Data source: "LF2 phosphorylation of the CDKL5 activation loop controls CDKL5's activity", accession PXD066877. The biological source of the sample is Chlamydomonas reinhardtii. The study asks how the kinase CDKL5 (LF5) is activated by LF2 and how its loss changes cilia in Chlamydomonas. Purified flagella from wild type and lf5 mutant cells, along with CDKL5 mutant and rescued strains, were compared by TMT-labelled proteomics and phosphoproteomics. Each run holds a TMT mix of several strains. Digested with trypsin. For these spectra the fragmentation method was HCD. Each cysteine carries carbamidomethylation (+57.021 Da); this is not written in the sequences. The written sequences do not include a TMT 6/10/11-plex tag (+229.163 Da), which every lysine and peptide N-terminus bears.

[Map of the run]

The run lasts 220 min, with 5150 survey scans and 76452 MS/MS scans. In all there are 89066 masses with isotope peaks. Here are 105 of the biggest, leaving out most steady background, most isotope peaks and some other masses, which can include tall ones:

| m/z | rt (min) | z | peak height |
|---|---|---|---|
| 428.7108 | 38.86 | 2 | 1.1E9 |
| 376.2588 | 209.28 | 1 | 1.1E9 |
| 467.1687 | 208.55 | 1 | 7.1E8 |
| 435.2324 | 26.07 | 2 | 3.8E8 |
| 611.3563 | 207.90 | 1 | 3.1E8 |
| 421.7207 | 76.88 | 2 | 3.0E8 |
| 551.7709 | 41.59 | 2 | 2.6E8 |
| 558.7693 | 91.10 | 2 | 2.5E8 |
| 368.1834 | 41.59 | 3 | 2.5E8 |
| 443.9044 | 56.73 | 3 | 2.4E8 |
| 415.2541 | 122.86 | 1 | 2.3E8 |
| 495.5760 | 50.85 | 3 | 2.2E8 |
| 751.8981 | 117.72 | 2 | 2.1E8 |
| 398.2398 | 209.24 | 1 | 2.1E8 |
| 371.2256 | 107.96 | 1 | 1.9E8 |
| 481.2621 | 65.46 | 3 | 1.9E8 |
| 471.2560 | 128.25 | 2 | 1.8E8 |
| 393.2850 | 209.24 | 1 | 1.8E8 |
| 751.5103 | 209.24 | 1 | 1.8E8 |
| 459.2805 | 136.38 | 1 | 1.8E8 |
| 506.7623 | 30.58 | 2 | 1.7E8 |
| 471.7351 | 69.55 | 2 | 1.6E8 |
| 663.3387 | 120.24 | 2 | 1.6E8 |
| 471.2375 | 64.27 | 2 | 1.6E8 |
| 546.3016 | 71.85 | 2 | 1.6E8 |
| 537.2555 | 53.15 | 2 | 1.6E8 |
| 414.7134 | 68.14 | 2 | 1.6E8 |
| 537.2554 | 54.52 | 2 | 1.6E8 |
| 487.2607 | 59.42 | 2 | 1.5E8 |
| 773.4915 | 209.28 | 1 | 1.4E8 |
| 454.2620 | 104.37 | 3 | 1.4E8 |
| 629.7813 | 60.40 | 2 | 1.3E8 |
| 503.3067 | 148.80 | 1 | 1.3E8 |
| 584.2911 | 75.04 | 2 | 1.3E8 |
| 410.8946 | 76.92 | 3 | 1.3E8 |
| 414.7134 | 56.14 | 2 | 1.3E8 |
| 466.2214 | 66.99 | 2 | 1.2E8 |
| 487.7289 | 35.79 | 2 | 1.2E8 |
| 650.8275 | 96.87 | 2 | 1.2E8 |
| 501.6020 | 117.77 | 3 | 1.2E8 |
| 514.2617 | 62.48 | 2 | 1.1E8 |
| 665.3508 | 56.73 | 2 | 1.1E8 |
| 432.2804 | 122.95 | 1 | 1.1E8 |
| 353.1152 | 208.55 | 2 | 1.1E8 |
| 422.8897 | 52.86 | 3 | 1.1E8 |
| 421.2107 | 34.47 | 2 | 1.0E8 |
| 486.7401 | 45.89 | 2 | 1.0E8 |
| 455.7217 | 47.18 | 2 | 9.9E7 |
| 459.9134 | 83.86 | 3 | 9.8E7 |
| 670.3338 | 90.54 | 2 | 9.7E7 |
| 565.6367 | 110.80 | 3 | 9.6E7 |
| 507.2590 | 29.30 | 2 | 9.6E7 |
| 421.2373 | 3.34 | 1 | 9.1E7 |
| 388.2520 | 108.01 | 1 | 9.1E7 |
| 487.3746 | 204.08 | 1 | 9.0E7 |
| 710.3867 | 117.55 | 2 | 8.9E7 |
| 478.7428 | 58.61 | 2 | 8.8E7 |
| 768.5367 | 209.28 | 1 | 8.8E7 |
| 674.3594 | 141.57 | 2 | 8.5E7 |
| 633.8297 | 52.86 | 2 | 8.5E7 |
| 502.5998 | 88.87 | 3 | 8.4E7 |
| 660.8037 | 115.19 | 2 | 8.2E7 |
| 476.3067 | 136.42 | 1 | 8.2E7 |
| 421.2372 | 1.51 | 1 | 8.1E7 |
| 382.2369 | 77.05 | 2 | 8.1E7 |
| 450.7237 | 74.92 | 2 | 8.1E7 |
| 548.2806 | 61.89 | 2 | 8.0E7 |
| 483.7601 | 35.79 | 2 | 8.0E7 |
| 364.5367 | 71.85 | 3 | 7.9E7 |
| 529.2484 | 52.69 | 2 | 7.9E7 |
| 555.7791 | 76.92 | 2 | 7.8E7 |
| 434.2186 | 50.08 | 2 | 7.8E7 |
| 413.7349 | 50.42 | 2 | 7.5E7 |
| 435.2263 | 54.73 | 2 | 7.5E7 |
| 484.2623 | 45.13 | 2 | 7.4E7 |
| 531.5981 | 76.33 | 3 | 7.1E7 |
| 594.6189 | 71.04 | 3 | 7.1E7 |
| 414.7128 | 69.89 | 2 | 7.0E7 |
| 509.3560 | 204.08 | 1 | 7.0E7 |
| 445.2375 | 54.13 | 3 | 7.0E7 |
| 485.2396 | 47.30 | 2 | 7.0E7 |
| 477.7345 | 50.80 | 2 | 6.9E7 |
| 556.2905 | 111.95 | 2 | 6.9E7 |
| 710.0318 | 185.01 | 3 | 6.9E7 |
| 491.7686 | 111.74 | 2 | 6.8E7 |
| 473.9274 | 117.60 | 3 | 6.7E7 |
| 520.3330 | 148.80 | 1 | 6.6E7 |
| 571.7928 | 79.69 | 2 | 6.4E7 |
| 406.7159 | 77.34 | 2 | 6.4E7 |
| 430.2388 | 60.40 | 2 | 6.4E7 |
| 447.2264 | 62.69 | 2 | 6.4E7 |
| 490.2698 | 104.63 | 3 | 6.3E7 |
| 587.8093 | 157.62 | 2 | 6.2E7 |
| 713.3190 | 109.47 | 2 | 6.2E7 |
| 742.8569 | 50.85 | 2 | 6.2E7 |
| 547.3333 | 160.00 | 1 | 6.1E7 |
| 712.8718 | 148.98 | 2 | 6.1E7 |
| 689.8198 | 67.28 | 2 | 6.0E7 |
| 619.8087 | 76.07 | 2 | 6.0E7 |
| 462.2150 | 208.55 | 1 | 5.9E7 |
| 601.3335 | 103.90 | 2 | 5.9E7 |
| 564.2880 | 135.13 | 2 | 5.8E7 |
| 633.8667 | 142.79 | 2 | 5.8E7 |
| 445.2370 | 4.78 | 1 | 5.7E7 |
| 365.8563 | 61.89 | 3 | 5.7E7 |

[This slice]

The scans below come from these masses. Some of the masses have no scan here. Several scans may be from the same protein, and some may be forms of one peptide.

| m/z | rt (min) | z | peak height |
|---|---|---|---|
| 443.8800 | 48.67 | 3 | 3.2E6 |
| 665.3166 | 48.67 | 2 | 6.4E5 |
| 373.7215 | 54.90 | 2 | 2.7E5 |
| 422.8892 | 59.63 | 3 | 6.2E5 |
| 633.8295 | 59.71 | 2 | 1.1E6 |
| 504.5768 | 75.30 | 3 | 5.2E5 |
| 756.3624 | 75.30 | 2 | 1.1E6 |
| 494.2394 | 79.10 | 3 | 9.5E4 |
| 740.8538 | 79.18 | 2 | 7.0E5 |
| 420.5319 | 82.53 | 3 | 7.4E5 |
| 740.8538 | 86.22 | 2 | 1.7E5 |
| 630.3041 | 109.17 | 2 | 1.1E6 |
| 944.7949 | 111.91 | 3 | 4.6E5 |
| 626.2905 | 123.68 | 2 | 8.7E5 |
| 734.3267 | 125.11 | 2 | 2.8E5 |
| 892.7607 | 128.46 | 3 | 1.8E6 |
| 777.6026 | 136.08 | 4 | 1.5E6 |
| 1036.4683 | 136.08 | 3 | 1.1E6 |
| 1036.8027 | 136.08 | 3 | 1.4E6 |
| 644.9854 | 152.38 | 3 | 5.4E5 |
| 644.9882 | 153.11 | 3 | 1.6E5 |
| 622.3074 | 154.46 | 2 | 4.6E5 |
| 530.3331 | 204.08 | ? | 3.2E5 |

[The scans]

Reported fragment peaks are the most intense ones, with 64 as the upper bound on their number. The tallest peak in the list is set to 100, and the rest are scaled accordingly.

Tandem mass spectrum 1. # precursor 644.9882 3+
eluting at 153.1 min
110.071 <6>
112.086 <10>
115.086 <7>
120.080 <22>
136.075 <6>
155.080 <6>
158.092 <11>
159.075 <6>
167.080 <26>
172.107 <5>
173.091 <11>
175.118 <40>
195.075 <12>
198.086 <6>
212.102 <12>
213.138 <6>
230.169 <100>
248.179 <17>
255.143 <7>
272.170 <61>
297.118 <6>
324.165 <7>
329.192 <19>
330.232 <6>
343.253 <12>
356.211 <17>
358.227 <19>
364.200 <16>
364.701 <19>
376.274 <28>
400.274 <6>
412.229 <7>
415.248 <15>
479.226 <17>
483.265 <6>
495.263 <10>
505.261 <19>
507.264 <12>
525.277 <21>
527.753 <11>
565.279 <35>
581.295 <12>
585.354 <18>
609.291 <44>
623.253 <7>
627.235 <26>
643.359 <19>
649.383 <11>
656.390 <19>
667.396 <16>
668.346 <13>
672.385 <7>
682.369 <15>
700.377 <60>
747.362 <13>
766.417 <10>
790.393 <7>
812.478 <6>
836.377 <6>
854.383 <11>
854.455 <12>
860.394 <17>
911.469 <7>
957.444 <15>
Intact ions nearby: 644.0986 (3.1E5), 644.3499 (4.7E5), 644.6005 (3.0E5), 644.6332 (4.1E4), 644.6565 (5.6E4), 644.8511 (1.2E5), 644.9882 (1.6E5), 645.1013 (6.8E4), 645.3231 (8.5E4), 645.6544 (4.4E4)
Proposed sequence: LGEGGGPGGGTGALPSS[+79.9663]PR (85%); else LGEGGGPGGGTGALPS[+79.9663]SPR (5%)
The peaks do not settle the modification site.
Protein: Uncharacterized protein (CHLRE_12g484450v5, A0A2K3D1Q4)
Assigned peaks, assuming the first:
immonium R-NH3 112.086
y1-NH3 158.092
y1 175.118
internal-GGP 212.102
cleaved tag 230.169
y2-NH3 255.143
y2 272.170
b1 343.253
b2 400.274
y5-H3PO4 525.277
y5 623.253
b5 643.359
a6 672.385
b6-H2O 682.369
b6 700.377
y8-H3PO4 766.417
b8 854.455
b9 911.469

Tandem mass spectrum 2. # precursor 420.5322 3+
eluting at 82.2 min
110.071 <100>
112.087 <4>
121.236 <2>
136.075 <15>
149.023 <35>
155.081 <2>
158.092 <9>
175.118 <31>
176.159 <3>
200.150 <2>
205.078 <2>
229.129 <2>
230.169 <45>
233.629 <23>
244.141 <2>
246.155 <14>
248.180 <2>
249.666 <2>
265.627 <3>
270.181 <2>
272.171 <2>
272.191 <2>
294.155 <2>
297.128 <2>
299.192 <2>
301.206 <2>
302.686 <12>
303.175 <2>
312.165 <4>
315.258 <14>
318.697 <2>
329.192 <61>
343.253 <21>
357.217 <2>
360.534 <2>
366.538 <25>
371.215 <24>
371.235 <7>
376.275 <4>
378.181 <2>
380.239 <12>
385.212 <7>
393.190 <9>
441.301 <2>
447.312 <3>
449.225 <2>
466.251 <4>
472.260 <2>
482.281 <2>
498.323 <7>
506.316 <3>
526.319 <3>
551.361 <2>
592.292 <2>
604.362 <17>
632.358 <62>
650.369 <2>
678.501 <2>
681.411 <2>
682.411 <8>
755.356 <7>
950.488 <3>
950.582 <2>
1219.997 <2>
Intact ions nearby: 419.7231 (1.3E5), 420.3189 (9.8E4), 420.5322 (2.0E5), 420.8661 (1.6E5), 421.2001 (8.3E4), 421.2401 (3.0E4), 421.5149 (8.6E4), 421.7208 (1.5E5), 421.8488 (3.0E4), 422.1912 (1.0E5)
Proposed sequence: IYS[+79.9663]GHM[+15.9949]AR (99%)
Protein: Tubulin tyrosine ligase (CHLRE_02g146650v5, A0A2K3E3N5)
Assigned peaks:
immonium H 110.071
immonium R-NH3 112.087
immonium Y 136.075
y1-NH3 158.092
y1 175.118
y2-NH3 229.129
cleaved tag 230.169
y4-CH4SO 2+ 233.629
y2 246.155
y4 2+ 265.627
a1 315.258
y3-CH4SO 329.192
b1 343.253
b5-H3PO4 2+ 385.212
y3 393.190
y4-CH4SO 466.251
b2 506.316
b4-H3PO4 632.358

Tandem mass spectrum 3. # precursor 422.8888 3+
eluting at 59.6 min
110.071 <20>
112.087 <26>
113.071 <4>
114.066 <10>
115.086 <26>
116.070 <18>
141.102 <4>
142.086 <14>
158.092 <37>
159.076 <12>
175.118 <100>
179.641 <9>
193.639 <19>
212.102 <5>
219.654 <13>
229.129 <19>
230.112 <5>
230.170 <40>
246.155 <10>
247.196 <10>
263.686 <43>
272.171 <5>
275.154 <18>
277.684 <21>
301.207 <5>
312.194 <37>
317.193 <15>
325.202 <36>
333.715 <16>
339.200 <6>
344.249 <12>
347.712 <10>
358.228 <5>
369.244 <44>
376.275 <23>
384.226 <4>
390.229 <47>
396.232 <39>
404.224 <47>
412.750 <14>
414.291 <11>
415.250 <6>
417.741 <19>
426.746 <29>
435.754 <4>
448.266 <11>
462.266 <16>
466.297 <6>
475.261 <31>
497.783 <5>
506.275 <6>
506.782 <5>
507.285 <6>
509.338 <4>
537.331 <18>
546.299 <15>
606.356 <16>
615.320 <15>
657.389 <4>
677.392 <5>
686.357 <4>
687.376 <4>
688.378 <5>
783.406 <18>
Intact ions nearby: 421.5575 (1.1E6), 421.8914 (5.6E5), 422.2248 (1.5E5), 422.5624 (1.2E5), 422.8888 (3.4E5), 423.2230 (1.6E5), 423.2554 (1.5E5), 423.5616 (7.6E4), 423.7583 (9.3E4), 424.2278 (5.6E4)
Proposed sequence: RPAS[+79.9663]AASAAR (99%)
Protein: Tubulin tyrosine ligase (CHLRE_02g146650v5, A0A2K3E3N5)
Assigned peaks:
immonium R-NH3 112.087
y1-NH3 158.092
internal-AS 159.076
y1 175.118
b1 2+ 193.639
internal-AAS-H2O 212.102
y2-NH3 229.129
internal-AAS 230.112
cleaved tag 230.170
y2 246.155
b3 2+ 277.684
b4-H3PO4 2+ 312.194
y3 317.193
b5-H3PO4 2+ 347.712
precursor-H3PO4 3+ 390.229
y4 404.224
b7-H3PO4 2+ 426.746
b8-H3PO4 2+ 462.266
b2-NH3 466.297
y5 475.261
b9-H3PO4 2+ 497.783
b3-NH3 537.331
y6 546.299
y7-H3PO4 615.320
y8-H3PO4 686.357
y9-H3PO4 783.406

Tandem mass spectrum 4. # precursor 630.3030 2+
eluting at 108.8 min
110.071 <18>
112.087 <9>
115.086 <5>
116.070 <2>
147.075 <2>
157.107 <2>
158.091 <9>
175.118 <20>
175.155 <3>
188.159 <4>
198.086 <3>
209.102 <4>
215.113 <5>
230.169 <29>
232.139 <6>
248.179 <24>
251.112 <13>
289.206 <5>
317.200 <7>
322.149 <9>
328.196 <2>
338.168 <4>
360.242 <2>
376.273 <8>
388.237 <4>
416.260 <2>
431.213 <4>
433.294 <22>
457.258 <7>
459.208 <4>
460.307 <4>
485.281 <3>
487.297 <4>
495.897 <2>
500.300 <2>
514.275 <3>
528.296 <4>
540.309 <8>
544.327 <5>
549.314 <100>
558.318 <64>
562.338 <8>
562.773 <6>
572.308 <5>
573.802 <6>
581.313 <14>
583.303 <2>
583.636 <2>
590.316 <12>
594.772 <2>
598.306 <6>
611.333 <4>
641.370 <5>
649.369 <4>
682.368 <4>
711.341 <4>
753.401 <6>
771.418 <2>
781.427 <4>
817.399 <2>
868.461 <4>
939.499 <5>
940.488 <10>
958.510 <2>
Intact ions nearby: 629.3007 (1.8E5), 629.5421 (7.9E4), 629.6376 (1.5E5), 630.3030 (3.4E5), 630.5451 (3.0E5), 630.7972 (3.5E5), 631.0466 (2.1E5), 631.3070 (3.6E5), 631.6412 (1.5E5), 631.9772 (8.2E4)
Proposed sequence: SAS[+79.9663]AM[+15.9949]AALGR (99%)
Protein: RING-type domain-containing protein (CHLRE_01g000750v5, A0A2K3E4N5)
Assigned peaks:
immonium R-NH3 112.087
y1-H2O 157.107
y1-NH3 158.091
y1 175.118
y2-NH3 215.113
cleaved tag 230.169
y2 232.139
a1 289.206
b1 317.200
y3-NH3 328.196
a2 360.242
b2 388.237
y4 416.260
b3-H3PO4 457.258
y5 487.297
b4-H3PO4 528.296
precursor-H3PO4 2+ 581.313
precursor-CH4SO 2+ 598.306
y7-CH4SO 641.370
b7-H3PO4 817.399

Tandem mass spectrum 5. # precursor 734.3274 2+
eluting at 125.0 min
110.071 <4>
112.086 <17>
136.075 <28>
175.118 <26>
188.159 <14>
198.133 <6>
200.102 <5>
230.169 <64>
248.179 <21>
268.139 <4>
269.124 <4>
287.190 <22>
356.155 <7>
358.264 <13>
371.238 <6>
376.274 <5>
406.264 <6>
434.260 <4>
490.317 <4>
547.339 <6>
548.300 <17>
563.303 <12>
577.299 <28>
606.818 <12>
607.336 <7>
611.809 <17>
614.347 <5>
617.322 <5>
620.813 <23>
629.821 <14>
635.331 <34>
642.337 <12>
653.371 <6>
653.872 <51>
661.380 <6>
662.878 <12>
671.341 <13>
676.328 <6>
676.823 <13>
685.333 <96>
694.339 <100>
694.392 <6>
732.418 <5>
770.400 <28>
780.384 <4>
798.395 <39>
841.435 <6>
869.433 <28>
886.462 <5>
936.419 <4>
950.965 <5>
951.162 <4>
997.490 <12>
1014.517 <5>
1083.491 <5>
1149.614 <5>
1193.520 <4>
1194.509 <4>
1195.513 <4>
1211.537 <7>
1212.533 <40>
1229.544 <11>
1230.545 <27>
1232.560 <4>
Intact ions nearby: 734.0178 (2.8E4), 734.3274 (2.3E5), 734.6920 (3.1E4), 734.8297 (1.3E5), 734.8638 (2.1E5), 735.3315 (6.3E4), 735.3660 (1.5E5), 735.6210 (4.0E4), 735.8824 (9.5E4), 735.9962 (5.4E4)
Proposed sequence: GFNSYAQRS[+79.9663]E (99%)
Protein: pyridoxal 5'-phosphate synthase (glutamine hydrolyzing) (CHLRE_15g643550v5, A0A2K3CWZ6)
Assigned peaks:
immonium R-NH3 112.086
immonium Y 136.075
cleaved tag 230.169
b1 287.190
a2 406.264
b2 434.260
b3 548.300
b8 2+ 577.299
a4 607.336
b9-H3PO4 2+ 611.809
b4-H2O 617.322
b4 635.331
precursor-H3PO4 2+ 685.333
a5 770.400
b5-H2O 780.384
b5 798.395
a6 841.435
b6 869.433
y8-H3PO4 936.419
b7 997.490
y9-H3PO4 1083.491

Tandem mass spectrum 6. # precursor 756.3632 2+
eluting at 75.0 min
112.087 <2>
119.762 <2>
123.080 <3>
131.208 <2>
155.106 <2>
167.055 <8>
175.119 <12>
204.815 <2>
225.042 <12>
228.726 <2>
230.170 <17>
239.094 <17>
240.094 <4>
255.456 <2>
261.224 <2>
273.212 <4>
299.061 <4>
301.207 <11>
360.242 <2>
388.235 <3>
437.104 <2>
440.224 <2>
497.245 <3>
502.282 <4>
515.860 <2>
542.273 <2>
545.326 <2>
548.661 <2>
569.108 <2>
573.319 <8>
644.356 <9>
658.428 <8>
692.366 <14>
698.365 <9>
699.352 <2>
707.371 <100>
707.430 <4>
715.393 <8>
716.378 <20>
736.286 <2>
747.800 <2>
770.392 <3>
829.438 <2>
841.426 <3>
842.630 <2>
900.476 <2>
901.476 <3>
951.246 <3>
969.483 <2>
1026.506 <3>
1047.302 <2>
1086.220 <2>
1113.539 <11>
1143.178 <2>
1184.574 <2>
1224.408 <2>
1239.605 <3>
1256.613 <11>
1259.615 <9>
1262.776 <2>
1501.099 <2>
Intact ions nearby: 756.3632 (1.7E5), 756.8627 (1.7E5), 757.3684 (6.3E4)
Proposed sequence: ASGGAAAGGAGS[+79.9663]GGVR (99%)
Protein: Uncharacterized protein (CHLRE_02g095115v5, A0A2K3E1N1)
Assigned peaks:
immonium R-NH3 112.087
y1 175.119
cleaved tag 230.170
a1 273.212
b1 301.207
a2 360.242
b2 388.235
b4 502.282
a5 545.326
b5 573.319
b6 644.356
y9-H3PO4 699.352
precursor-H3PO4 2+ 707.371
b7 715.393
y10-H3PO4 770.392
b9 829.438
y11-H3PO4 841.426
b10 900.476
b10 iso1 901.476
y13-H3PO4 969.483
b12-H3PO4 1026.506
y15-H3PO4 1113.539

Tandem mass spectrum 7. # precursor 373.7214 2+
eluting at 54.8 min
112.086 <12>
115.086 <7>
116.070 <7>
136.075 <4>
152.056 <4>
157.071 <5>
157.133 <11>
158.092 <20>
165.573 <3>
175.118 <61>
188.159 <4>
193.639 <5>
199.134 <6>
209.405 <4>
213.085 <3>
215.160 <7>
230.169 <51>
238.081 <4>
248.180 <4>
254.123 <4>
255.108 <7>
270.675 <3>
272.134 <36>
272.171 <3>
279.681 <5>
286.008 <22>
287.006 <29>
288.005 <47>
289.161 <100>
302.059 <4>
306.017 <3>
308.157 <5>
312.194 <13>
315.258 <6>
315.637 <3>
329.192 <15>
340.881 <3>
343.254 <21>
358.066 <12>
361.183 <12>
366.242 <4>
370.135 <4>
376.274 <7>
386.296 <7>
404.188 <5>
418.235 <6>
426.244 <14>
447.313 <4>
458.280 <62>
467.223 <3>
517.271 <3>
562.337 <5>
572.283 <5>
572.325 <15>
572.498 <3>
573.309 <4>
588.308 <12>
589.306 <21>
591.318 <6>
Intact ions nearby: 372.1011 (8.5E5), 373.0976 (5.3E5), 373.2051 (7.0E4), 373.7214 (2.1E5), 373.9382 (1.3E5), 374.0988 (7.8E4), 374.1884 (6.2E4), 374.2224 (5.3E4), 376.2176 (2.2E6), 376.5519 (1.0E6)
Proposed sequence: no peptide assigned

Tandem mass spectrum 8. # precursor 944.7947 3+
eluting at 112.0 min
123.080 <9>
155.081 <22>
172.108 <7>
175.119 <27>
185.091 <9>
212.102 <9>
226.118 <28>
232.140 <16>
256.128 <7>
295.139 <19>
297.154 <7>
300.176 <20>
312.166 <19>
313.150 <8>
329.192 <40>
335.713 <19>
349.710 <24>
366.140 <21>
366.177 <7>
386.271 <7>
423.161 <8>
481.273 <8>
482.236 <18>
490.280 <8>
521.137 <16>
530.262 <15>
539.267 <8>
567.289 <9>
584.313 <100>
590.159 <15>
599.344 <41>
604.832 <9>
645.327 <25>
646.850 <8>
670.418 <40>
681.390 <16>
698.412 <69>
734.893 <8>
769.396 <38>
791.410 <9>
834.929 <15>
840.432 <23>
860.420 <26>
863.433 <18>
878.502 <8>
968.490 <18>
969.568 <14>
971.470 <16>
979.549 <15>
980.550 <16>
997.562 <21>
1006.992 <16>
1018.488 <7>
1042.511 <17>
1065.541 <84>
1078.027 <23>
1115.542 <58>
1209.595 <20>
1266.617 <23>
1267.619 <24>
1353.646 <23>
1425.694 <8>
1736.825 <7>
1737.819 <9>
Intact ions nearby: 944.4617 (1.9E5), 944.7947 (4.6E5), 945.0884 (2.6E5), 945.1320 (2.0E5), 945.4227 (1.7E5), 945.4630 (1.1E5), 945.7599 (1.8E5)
Proposed sequence: RSGS[+79.9663]VPTTPGGTASGGSPGAAGQPGTPGR via the M+1 peak (75%); else RS[+79.9663]GSVPTTPGGTASGGSPGAAGQPGTPGR via the M+1 peak (25%)
The peaks do not settle the modification site.
Protein: EF-hand domain-containing protein (CHLRE_06g306700v5, A0A2K3DRD3)
Assigned peaks, assuming the first:
internal-PG 155.081
y1 175.119
internal-SP 185.091
internal-PGG 212.102
internal-QP 226.118
y2 232.140
internal-TPG 256.128
internal-PGAA 297.154
b4-H3PO4 2+ 300.176
y3-NH3 312.166
internal-TPGG 313.150
y3 329.192
b5-H3PO4 2+ 349.710
b1 386.271
internal-PGAAGQ 482.236
b8-H2O 2+ 539.267
y6-NH3 567.289
y6 584.313
b4-H3PO4 599.344
b11-H3PO4 2+ 604.832
b5-H3PO4 698.412
y8 769.396
b16-H3PO4 2+ 791.410
b17-H3PO4 2+ 834.929
y9 840.432
y11 968.490
b8-H3PO4 997.562
y24 2+ 1018.488
y12 1065.541
y14 1209.595
y15 1266.617
y15 iso1 1267.619
y16 1353.646
y21 1736.825
y21 iso1 1737.819

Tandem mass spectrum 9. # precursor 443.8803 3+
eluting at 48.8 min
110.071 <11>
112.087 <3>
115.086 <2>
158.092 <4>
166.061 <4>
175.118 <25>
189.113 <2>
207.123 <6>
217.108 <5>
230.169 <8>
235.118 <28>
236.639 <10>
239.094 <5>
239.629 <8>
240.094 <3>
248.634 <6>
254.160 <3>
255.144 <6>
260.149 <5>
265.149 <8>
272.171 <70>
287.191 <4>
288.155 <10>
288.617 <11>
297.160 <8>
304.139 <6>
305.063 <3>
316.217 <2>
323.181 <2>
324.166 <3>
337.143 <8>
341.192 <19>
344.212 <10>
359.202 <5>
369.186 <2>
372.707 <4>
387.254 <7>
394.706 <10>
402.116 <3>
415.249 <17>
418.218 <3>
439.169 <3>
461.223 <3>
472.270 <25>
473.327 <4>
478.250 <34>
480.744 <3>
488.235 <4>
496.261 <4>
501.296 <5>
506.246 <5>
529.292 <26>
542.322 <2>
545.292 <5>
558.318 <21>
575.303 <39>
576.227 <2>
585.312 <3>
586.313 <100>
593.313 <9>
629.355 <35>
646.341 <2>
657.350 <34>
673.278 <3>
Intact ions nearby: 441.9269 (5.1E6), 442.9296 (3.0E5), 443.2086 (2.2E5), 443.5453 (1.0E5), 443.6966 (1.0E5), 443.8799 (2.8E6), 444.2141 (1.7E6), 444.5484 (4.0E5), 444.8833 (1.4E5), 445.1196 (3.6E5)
Proposed sequence: GGAGGGAPHS[+79.9663]PR (99%)
Protein: Uncharacterized protein (CHLRE_12g484450v5, A0A2K3D1Q4)
Assigned peaks:
immonium H 110.071
immonium R-NH3 112.087
y1-NH3 158.092
y1 175.118
internal-PH-CO 207.123
cleaved tag 230.169
internal-PH 235.118
y4-H3PO4 2+ 239.629
y2-H2O 254.160
y2-NH3 255.144
y2 272.171
b1 287.191
y5-H3PO4 2+ 288.155
y4 2+ 288.617
internal-HS[+79.9663] 305.063
a2 316.217
y5 2+ 337.143
y3-H3PO4 341.192
b2 344.212
a3 387.254
internal-PHS[+79.9663] 402.116
b3 415.249
y3 439.169
b4 472.270
y4-H3PO4 478.250
b10-H3PO4 2+ 480.744
a5 501.296
b5 529.292
a6 558.318
y5-H3PO4 575.303
y4 576.227
b6 586.313
a7 629.355
y6-H3PO4 646.341
b7 657.350
y5 673.278

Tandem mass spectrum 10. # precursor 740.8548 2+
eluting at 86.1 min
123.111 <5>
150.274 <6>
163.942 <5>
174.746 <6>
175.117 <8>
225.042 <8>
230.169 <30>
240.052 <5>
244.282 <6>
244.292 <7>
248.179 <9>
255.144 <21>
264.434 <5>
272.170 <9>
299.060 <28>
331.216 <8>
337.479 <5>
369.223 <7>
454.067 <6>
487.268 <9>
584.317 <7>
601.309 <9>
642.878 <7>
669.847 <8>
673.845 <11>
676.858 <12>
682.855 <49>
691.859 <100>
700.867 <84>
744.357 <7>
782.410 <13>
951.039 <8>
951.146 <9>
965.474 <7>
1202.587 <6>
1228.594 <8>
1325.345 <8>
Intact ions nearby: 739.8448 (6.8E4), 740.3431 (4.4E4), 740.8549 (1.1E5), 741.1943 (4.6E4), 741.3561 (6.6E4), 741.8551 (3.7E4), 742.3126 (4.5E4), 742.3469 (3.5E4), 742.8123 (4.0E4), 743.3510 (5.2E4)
Proposed sequence: TSS[+79.9663]NPTGPASPR (80%); else TS[+79.9663]SNPTGPASPR (15%)
The peaks do not settle the modification site.
Protein: Tubulin tyrosine ligase (CHLRE_02g146650v5, A0A2K3E3N5)
Assigned peaks, assuming the first:
y1 175.117
cleaved tag 230.169
y2-NH3 255.144
y2 272.170
b1 331.216
b3-H3PO4 487.268
y6 584.317
b4-H3PO4 601.309
precursor-H3PO4 2+ 691.859
y8 782.410
y10-H3PO4 965.474

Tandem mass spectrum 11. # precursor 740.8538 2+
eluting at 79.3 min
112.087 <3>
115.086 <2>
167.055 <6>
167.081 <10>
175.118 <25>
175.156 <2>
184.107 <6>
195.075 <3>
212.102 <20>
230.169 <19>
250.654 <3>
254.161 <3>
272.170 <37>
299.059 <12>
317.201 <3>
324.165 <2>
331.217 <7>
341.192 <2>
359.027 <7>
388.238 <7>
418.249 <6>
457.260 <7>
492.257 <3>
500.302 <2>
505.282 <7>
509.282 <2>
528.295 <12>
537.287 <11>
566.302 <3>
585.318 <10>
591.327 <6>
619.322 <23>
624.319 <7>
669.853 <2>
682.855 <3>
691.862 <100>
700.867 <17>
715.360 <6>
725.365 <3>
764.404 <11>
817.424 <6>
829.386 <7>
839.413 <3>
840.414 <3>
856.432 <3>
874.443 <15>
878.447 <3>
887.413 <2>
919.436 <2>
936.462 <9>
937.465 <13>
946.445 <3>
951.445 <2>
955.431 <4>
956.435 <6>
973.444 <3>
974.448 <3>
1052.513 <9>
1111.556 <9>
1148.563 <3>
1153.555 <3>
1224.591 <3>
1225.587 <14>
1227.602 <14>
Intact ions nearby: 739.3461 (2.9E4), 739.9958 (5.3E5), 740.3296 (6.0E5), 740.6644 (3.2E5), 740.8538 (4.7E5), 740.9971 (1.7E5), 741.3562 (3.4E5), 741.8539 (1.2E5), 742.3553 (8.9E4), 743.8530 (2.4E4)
Proposed sequence: TSSNPTGPAS[+79.9663]PR (99%)
Protein: Tubulin tyrosine ligase (CHLRE_02g146650v5, A0A2K3E3N5)
Assigned peaks:
immonium R-NH3 112.087
y1 175.118
internal-NP-CO 184.107
internal-NP 212.102
cleaved tag 230.169
y2-H2O 254.161
y2 272.170
b1 331.217
y3-H3PO4 341.192
b2 418.249
b3 505.282
y5-H3PO4 509.282
y6-H3PO4 566.302
a4 591.327
b4 619.322
precursor-H3PO4 2+ 691.862
y8-H3PO4 764.404
b6 817.424
b7-H2O 856.432
b7 874.443
y9-H3PO4 878.447
y11-H3PO4 1052.513
b10-H3PO4 1111.556

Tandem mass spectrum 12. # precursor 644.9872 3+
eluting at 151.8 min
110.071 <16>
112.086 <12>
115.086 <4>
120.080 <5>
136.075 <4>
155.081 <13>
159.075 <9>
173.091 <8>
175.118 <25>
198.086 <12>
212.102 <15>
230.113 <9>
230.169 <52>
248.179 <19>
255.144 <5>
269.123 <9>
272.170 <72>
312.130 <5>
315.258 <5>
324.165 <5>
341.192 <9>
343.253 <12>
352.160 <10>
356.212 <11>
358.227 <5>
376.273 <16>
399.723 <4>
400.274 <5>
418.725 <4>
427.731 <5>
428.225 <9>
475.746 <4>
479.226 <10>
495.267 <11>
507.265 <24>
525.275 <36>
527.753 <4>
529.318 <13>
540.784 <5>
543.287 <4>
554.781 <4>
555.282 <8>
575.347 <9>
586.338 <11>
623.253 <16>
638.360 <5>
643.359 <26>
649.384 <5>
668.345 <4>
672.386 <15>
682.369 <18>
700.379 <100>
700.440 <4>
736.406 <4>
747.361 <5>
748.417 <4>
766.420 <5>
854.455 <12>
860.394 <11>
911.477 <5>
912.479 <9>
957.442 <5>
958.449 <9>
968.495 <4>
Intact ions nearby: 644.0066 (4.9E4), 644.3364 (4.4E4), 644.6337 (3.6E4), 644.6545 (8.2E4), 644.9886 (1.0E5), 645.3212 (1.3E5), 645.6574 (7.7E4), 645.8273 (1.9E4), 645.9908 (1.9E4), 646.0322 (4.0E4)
The same precursor as scan 1. The peaks in common include that scan's b2, b5, b6, b8, b9, y1, y2 and y5.
Proposed sequence: LGEGGGPGGGTGALPSS[+79.9663]PR (98%)
Protein: Uncharacterized protein (CHLRE_12g484450v5, A0A2K3D1Q4)
Assigned peaks:
immonium R-NH3 112.086
internal-GP 155.081
internal-GT 159.075
y1 175.118
internal-GGP 212.102
internal-TGA 230.113
cleaved tag 230.169
y2-NH3 255.144
internal-GGGP 269.123
y2 272.170
y5 2+ 312.130
a1 315.258
y3-H3PO4 341.192
b1 343.253
b2 400.274
y4-H3PO4 428.225
y5-H3PO4 525.275
b3 529.318
b4 586.338
y5 623.253
y6-H3PO4 638.360
b5 643.359
a6 672.386
b6-H2O 682.369
b6 700.379
y8-H3PO4 766.420
b8 854.455
b9 911.477
b10 968.495

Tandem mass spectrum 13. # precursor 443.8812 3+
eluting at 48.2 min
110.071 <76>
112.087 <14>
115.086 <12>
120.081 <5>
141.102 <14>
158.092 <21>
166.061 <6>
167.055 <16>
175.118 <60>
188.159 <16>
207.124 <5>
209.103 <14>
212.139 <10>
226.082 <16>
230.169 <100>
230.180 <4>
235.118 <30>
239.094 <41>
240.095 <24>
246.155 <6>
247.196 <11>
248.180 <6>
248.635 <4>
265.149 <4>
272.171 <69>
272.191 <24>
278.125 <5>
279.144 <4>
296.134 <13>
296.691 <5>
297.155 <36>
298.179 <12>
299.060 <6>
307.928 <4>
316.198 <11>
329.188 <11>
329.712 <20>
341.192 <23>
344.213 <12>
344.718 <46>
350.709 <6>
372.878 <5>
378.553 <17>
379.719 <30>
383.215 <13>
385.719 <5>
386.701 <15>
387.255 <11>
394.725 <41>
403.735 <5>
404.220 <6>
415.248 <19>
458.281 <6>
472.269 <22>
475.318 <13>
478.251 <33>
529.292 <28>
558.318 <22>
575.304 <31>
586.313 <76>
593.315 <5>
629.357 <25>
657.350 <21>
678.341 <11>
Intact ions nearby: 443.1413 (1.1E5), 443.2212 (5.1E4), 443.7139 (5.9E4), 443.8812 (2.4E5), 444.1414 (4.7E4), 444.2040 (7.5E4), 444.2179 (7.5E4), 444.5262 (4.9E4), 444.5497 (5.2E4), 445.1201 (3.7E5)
Same precursor as scan 9. Shared peaks include scan 9's b2, b3, b4, b5, b6, b7, y1 and y2.
Proposed sequence: GGAGGGAPHS[+79.9663]PR (99%)
Protein: Uncharacterized protein (CHLRE_12g484450v5, A0A2K3D1Q4)
Assigned peaks:
immonium H 110.071
immonium R-NH3 112.087
y1-NH3 158.092
y1 175.118
cleaved tag 230.169
y2 272.171
y3-H3PO4 341.192
b2 344.213
a3 387.255
b3 415.248
b4 472.269
y4-H3PO4 478.251
b5 529.292
a6 558.318
y5-H3PO4 575.304
b6 586.313
a7 629.357
b7 657.350

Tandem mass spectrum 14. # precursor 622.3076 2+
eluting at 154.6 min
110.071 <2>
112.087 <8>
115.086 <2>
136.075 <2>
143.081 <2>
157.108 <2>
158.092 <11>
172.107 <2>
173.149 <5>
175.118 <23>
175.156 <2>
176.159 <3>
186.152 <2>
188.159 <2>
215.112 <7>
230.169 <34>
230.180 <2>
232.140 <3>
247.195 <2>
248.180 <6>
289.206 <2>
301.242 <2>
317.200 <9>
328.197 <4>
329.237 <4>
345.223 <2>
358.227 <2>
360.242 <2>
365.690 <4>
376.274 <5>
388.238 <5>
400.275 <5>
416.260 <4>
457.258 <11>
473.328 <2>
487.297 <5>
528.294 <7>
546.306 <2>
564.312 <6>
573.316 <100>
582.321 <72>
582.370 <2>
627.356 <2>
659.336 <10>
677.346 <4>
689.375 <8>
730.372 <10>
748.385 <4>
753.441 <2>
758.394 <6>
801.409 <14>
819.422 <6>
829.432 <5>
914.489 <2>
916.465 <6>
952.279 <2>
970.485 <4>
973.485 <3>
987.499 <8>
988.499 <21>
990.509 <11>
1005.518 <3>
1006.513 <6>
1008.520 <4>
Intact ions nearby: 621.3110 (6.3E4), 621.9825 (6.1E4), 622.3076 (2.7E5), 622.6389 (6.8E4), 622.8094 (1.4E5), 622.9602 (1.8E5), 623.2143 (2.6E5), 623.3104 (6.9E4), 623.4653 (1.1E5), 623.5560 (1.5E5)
Relative to scan 4, the neutral mass is about 15.99 Da lighter. Recurring here: that scan's b1, b2, y1, y2, y4 and y5.
Proposed sequence: SAS[+79.9663]AMAALGR (99%)
Protein: RING-type domain-containing protein (CHLRE_01g000750v5, A0A2K3E4N5)
Assigned peaks:
immonium R-NH3 112.087
internal-AA-CO 115.086
internal-AA 143.081
y1-H2O 157.108
y1-NH3 158.092
y1 175.118
y2-NH3 215.112
cleaved tag 230.169
y2 232.140
a1 289.206
b1 317.200
y3-NH3 328.197
y3 345.223
a2 360.242
b2 388.238
y4 416.260
b3-H3PO4 457.258
y5 487.297
b4-H3PO4 528.294
precursor-H3PO4 2+ 573.316
b5-H3PO4 659.336
y7 689.375
b6-H3PO4 730.372
y8-H3PO4 758.394
b7-H3PO4 801.409
y9-H3PO4 829.432
b8-H3PO4 914.489

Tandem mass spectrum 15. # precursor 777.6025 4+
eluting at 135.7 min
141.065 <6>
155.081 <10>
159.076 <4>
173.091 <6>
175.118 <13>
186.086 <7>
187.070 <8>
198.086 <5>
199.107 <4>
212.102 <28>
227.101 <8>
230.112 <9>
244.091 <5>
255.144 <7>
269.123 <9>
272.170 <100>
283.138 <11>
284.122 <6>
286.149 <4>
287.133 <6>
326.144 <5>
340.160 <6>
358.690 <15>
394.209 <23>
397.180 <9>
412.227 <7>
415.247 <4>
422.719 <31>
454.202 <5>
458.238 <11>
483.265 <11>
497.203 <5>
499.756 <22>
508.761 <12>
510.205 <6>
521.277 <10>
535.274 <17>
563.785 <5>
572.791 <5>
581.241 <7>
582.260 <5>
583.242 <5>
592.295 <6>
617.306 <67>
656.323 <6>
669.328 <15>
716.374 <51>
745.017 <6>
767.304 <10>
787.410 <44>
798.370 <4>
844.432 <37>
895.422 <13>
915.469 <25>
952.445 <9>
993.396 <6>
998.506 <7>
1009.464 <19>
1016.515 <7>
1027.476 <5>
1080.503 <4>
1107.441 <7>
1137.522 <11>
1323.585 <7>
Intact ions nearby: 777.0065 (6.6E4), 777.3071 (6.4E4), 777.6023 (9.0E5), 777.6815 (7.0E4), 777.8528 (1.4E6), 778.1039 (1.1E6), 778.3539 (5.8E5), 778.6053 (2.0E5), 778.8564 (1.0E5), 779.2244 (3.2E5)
Proposed sequence: NASDVAGATAGGAGAGTGAGEGAGGPEGEAGT[+79.9663]PR (99%)
Protein: Uncharacterized protein (CHLRE_03g212305v5, A0A2K3DZW8)
Assigned peaks:
internal-AS-H2O 141.065
internal-GP 155.081
internal-AS 159.076
internal-AT 173.091
y1 175.118
internal-AGG 186.086
internal-GE 187.070
internal-PE-CO 199.107
internal-GGP 212.102
internal-PE 227.101
internal-GAT 230.112
internal-GEG 244.091
y2-NH3 255.144
y2 272.170
internal-AGGP 283.138
internal-GPE 284.122
internal-TAGG 287.133
y4-H3PO4 412.227
b2 415.247
y5-H3PO4 483.265
y9 2+ 497.203
y4 510.205
y5 581.241
b4 617.306
y7-H3PO4 669.328
b5 716.374
y7 767.304
b6 787.410
y8-H3PO4 798.370
b7 844.432
y9-H3PO4 895.422
b8 915.469
y10-H3PO4 952.445
y9 993.396
b9-H2O 998.506
y11-H3PO4 1009.464
b9 1016.515
y12-H3PO4 1080.503
y11 1107.441
y13-H3PO4 1137.522
y15-H3PO4 1323.585

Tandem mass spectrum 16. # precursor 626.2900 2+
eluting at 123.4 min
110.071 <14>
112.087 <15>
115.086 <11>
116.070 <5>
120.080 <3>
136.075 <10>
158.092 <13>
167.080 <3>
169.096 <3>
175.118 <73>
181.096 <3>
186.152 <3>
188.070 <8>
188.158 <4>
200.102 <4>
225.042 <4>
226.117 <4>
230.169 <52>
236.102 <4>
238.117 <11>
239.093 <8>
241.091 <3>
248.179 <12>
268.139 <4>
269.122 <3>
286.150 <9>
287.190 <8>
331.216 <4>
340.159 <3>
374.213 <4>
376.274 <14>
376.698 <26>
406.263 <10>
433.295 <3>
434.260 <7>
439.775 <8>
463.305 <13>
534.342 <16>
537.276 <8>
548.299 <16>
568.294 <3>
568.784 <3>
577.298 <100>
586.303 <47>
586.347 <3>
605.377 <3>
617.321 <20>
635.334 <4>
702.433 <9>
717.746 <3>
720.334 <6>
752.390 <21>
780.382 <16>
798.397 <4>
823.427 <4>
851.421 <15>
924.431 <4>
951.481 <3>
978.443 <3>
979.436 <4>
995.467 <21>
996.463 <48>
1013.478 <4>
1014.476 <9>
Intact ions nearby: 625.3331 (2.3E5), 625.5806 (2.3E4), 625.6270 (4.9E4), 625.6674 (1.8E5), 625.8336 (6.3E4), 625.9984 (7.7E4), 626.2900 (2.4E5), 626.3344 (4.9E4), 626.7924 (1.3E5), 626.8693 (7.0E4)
Compared with scan 5, the neutral mass is about 216.07 Da lighter. Recurring here: scan 5's b1, b2 and b3.
Proposed sequence: GFNS[+79.9663]YAQR (99%)
Protein: pyridoxal 5'-phosphate synthase (glutamine hydrolyzing) (CHLRE_15g643550v5, A0A2K3CWZ6)
Assigned peaks:
immonium R-NH3 112.087
immonium F 120.080
immonium Y 136.075
y1-NH3 158.092
y1 175.118
internal-AQ 200.102
cleaved tag 230.169
y2-NH3 286.150
b1 287.190
y3 374.213
a2 406.263
b2 434.260
y4 537.276
b3 548.299
precursor-H3PO4 2+ 577.298
b4-H3PO4 617.321
y6-H3PO4 720.334
b5-H3PO4 780.382
b6-H3PO4 851.421

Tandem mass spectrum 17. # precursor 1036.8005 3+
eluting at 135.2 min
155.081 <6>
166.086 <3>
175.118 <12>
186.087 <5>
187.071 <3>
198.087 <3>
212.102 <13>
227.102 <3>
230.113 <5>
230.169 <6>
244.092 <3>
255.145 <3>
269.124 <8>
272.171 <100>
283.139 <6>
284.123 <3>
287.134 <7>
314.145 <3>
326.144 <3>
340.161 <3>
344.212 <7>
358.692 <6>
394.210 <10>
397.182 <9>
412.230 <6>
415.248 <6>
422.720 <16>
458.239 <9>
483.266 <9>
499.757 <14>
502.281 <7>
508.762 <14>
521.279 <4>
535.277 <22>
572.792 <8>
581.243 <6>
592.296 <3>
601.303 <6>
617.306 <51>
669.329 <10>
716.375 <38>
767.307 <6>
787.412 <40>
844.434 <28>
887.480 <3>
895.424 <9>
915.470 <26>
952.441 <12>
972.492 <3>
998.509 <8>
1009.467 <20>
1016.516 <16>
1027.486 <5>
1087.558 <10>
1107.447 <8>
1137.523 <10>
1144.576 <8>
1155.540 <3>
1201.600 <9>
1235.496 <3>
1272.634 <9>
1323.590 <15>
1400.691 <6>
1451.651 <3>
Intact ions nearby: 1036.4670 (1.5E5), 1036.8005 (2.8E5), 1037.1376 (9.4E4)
Proposed sequence: NASDVAGATAGGAGAGTGAGEGAGGPEGEAGT[+79.9663]PR via the M+1 peak (99%)
Protein: Uncharacterized protein (CHLRE_03g212305v5, A0A2K3DZW8)
Assigned peaks:
internal-GP 155.081
y1 175.118
internal-AGG 186.087
internal-GE 187.071
internal-GGP 212.102
internal-PE 227.102
internal-GAT 230.113
cleaved tag 230.169
internal-GEG 244.092
y2-NH3 255.145
y2 272.171
internal-AGGP 283.139
internal-GPE 284.123
internal-TAGG 287.134
b1 344.212
y4-H3PO4 412.230
b2 415.248
y5-H3PO4 483.266
b3 502.281
y5 581.243
b4 617.306
y7-H3PO4 669.329
b5 716.375
y7 767.307
b6 787.412
b7 844.434
a8 887.480
y9-H3PO4 895.424
b8 915.470
y10-H3PO4 952.441
b9-H2O 998.509
y11-H3PO4 1009.467
b9 1016.516
b10 1087.558
y11 1107.447
y13-H3PO4 1137.523
b11 1144.576
b12 1201.600
y13 1235.496
b13 1272.634
y15-H3PO4 1323.590
b15 1400.691
y17-H3PO4 1451.651

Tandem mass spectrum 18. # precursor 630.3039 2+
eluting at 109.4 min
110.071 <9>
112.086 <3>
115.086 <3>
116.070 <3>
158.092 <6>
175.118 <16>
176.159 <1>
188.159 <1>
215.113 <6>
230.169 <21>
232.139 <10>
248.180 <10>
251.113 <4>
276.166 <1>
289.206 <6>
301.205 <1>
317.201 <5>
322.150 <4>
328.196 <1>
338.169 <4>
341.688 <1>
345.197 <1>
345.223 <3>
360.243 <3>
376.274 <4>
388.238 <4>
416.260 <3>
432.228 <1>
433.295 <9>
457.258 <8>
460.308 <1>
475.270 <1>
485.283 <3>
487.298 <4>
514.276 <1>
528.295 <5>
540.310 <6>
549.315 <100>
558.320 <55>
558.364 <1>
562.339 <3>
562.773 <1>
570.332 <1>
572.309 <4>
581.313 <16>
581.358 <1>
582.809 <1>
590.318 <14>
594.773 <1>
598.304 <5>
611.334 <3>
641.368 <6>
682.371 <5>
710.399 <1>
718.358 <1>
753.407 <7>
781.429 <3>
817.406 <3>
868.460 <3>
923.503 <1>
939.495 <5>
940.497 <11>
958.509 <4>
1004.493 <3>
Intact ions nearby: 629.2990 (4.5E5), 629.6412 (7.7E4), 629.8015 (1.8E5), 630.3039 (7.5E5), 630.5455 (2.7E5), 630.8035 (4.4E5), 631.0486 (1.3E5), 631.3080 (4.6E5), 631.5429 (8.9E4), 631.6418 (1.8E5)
The same precursor as scan 4. Recurring here: scan 4's b1, b2, y1, y2, y4 and y5.
Proposed sequence: SAS[+79.9663]AM[+15.9949]AALGR (99%)
Protein: RING-type domain-containing protein (CHLRE_01g000750v5, A0A2K3E4N5)
Assigned peaks:
immonium R-NH3 112.086
y1-NH3 158.092
y1 175.118
y2-NH3 215.113
cleaved tag 230.169
y2 232.139
a1 289.206
b1 317.201
y3-NH3 328.196
y3 345.223
a2 360.243
b2 388.238
y4 416.260
b3-H3PO4 457.258
y5 487.298
b4-H3PO4 528.295
y6-CH4SO 570.332
precursor-H3PO4 2+ 581.313
precursor-CH4SO 2+ 598.304
y7-CH4SO 641.368
b7-H3PO4 817.406

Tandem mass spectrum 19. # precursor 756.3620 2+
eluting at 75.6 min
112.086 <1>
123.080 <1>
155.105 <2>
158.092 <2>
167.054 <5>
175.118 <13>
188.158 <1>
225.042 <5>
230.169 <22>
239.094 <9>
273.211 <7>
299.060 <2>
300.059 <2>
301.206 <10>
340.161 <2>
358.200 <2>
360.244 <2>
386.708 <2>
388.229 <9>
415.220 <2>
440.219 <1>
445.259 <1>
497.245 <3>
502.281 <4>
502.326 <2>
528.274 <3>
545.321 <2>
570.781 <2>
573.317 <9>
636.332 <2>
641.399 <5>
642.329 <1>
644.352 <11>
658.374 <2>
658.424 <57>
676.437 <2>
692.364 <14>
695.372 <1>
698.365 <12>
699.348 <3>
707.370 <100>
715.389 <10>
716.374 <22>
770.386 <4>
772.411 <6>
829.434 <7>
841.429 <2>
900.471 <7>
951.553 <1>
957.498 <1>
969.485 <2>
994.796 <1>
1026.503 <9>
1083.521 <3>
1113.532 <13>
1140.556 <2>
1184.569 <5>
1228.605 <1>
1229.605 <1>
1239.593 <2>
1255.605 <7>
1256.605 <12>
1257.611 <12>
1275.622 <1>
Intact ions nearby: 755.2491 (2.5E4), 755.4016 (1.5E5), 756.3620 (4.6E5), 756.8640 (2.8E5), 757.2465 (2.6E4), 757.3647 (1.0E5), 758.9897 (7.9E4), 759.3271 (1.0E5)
The same precursor as scan 6. Recurring here: that scan's b1, b4, b5, b6, b7, b9, b10 and y1.
Proposed sequence: ASGGAAAGGAGS[+79.9663]GGVR (99%)
Protein: Uncharacterized protein (CHLRE_02g095115v5, A0A2K3E1N1)
Assigned peaks:
immonium R-NH3 112.086
y1-NH3 158.092
y1 175.118
cleaved tag 230.169
a1 273.211
b1 301.206
a2 360.244
y4 388.229
b3 445.259
b4 502.281
a5 545.321
b5 573.317
y8-H3PO4 642.329
b6 644.352
y9-H3PO4 699.348
precursor-H3PO4 2+ 707.370
b7 715.389
y10-H3PO4 770.386
b8 772.411
b9 829.434
y11-H3PO4 841.429
b10 900.471
b11 957.498
y13-H3PO4 969.485
b12-H3PO4 1026.503
y15-H3PO4 1113.532
b14-H3PO4 1140.556

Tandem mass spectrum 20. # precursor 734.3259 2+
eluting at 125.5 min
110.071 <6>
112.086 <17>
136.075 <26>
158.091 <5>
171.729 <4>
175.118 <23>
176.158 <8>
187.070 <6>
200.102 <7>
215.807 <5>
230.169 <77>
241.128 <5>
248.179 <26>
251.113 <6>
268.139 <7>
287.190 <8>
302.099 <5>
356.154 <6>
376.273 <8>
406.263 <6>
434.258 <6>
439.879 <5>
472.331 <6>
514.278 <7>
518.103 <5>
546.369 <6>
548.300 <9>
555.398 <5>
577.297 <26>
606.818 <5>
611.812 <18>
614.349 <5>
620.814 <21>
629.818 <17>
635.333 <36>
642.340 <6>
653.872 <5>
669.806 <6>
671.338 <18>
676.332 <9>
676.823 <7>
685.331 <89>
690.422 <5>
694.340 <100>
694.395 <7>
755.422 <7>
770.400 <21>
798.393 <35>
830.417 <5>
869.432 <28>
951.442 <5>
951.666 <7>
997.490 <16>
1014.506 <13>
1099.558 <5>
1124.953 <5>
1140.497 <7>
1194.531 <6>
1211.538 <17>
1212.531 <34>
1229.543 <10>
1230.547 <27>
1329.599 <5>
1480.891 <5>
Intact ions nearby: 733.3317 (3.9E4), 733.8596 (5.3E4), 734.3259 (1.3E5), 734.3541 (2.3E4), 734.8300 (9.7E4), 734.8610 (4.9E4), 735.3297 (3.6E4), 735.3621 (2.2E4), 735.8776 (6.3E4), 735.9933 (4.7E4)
The same precursor as scan 5. Shared peaks include scan 5's b1, b2, b3, b4, b5, b6, b7 and b8 2+.
Proposed sequence: GFNSYAQRS[+79.9663]E (99%)
Protein: pyridoxal 5'-phosphate synthase (glutamine hydrolyzing) (CHLRE_15g643550v5, A0A2K3CWZ6)
Assigned peaks:
immonium R-NH3 112.086
immonium Y 136.075
cleaved tag 230.169
b1 287.190
a2 406.263
b2 434.258
b3 548.300
b8 2+ 577.297
b9-H3PO4 2+ 611.812
b4 635.333
precursor-H3PO4 2+ 685.331
a5 770.400
b5 798.393
b6 869.432
b7 997.490

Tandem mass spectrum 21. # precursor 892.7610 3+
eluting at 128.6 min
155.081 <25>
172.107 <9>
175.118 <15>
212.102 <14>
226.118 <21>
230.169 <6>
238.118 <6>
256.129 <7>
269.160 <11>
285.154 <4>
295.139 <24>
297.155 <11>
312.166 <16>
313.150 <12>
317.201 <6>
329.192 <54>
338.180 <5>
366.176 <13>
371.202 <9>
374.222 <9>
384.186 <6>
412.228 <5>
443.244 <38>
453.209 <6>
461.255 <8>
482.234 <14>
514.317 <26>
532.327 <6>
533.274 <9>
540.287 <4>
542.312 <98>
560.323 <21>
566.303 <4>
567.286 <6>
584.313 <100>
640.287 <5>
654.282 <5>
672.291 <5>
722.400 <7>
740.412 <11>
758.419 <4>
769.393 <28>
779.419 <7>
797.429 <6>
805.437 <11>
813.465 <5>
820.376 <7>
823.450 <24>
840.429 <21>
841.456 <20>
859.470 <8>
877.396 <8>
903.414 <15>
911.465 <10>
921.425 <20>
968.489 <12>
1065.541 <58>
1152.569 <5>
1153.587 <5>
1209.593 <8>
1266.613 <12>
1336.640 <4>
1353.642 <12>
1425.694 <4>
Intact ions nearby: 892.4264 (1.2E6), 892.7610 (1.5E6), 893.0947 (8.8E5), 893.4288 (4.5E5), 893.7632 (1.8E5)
Proposed sequence: SGSVPTT[+79.9663]PGGTASGGSPGAAGQPGTPGR via the M+1 peak (75%); else SGSVPTTPGGT[+79.9663]ASGGSPGAAGQPGTPGR via the M+1 peak (15%)
The peaks do not settle the modification site.
Protein: EF-hand domain-containing protein (CHLRE_06g306700v5, A0A2K3DRD3)
Assigned peaks, assuming the first:
internal-PG 155.081
y1 175.118
internal-PGG 212.102
internal-QP 226.118
cleaved tag 230.169
internal-PGT-H2O 238.118
internal-PGT 256.129
internal-PGAA 297.155
y3-NH3 312.166
internal-PGGT 313.150
b1 317.201
y3 329.192
b2 374.222
internal-QPGT 384.186
y4-H2O 412.228
b3-H2O 443.244
b3 461.255
internal-PGAAGQ 482.234
a4 532.327
y12 2+ 533.274
b4-H2O 542.312
b4 560.323
y6-H2O 566.303
y6-NH3 567.286
y6 584.313
b6-H2O 740.412
b6 758.419
y8 769.393
y9 840.429
b7-H3PO4 841.456
y10 911.465
b7-H2O 921.425
y11 968.489
y12 1065.541
y13 1152.569
y14 1209.593
y15 1266.613
y16 1353.642

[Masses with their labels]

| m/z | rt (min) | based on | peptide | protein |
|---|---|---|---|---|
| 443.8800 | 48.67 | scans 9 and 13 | GGAGGGAPHS[+79.9663]PR | Uncharacterized protein (A0A2K3D1Q4) |
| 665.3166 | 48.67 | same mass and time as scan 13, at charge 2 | GGAGGGAPHS[+79.9663]PR | Uncharacterized protein (A0A2K3D1Q4) |
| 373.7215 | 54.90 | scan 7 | unknown | - |
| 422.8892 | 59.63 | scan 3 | RPAS[+79.9663]AASAAR | Tubulin tyrosine ligase (A0A2K3E3N5) |
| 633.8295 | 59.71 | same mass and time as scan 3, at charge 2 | RPAS[+79.9663]AASAAR | Tubulin tyrosine ligase (A0A2K3E3N5) |
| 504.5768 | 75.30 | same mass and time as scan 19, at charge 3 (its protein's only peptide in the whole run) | ASGGAAAGGAGS[+79.9663]GGVR | Uncharacterized protein (A0A2K3E1N1) (rests on one peptide) |
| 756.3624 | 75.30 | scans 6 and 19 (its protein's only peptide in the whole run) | ASGGAAAGGAGS[+79.9663]GGVR | Uncharacterized protein (A0A2K3E1N1) (rests on one peptide) |
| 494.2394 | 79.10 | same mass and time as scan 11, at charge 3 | TSSNPTGPAS[+79.9663]PR | Tubulin tyrosine ligase (A0A2K3E3N5) |
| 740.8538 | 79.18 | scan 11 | TSSNPTGPAS[+79.9663]PR | Tubulin tyrosine ligase (A0A2K3E3N5) |
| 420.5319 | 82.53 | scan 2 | IYS[+79.9663]GHM[+15.9949]AR | Tubulin tyrosine ligase (A0A2K3E3N5) |
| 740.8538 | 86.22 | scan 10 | TSS[+79.9663]NPTGPASPR (site uncertain) | Tubulin tyrosine ligase (A0A2K3E3N5) |
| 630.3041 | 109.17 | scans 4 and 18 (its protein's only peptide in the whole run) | SAS[+79.9663]AM[+15.9949]AALGR | RING-type domain-containing protein (A0A2K3E4N5) (rests on one peptide) |
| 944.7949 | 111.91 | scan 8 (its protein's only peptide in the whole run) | RSGS[+79.9663]VPTTPGGTASGGSPGAAGQPGTPGR via the M+1 peak (site uncertain) | EF-hand domain-containing protein (A0A2K3DRD3) (rests on one peptide) |
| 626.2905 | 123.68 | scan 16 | GFNS[+79.9663]YAQR | pyridoxal 5'-phosphate synthase (glutamine hydrolyzing) (A0A2K3CWZ6) |
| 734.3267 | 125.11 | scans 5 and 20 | GFNSYAQRS[+79.9663]E | pyridoxal 5'-phosphate synthase (glutamine hydrolyzing) (A0A2K3CWZ6) |
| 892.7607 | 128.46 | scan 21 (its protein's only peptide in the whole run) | SGSVPTT[+79.9663]PGGTASGGSPGAAGQPGTPGR via the M+1 peak (site uncertain) | EF-hand domain-containing protein (A0A2K3DRD3) (rests on one peptide) |
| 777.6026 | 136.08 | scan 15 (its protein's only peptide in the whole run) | NASDVAGATAGGAGAGTGAGEGAGGPEGEAGT[+79.9663]PR | Uncharacterized protein (A0A2K3DZW8) (rests on one peptide) |
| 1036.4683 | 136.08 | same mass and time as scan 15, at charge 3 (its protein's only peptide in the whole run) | NASDVAGATAGGAGAGTGAGEGAGGPEGEAGT[+79.9663]PR | Uncharacterized protein (A0A2K3DZW8) (rests on one peptide) |
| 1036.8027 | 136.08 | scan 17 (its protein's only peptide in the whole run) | NASDVAGATAGGAGAGTGAGEGAGGPEGEAGT[+79.9663]PR via the M+1 peak | Uncharacterized protein (A0A2K3DZW8) (rests on one peptide) |
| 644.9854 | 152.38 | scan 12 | LGEGGGPGGGTGALPSS[+79.9663]PR | Uncharacterized protein (A0A2K3D1Q4) |
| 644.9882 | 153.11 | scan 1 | LGEGGGPGGGTGALPSS[+79.9663]PR (site uncertain) | Uncharacterized protein (A0A2K3D1Q4) |
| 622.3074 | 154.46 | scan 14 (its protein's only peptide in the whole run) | SAS[+79.9663]AMAALGR | RING-type domain-containing protein (A0A2K3E4N5) (rests on one peptide) |
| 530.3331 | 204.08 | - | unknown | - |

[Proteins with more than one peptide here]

- Scans 1, 9, 12 and 13: 2 peptides of Uncharacterized protein (CHLRE_12g484450v5, A0A2K3D1Q4). These scans cover residues 217-235 and 566-577 of its 968 residues.
- Scans 2, 3, 10 and 11: 3 peptides of Tubulin tyrosine ligase (CHLRE_02g146650v5, A0A2K3E3N5). These scans cover residues 770-777, 863-872 and 1274-1285 of its 1613 residues.
- Scans 5, 16 and 20: 2 peptides of pyridoxal 5'-phosphate synthase (glutamine hydrolyzing) (CHLRE_15g643550v5, A0A2K3CWZ6). These scans cover residues 287-296 of its 296 residues.
- Scans 8 and 21: 2 peptides of EF-hand domain-containing protein (CHLRE_06g306700v5, A0A2K3DRD3). These scans cover residues 210-238 of its 257 residues.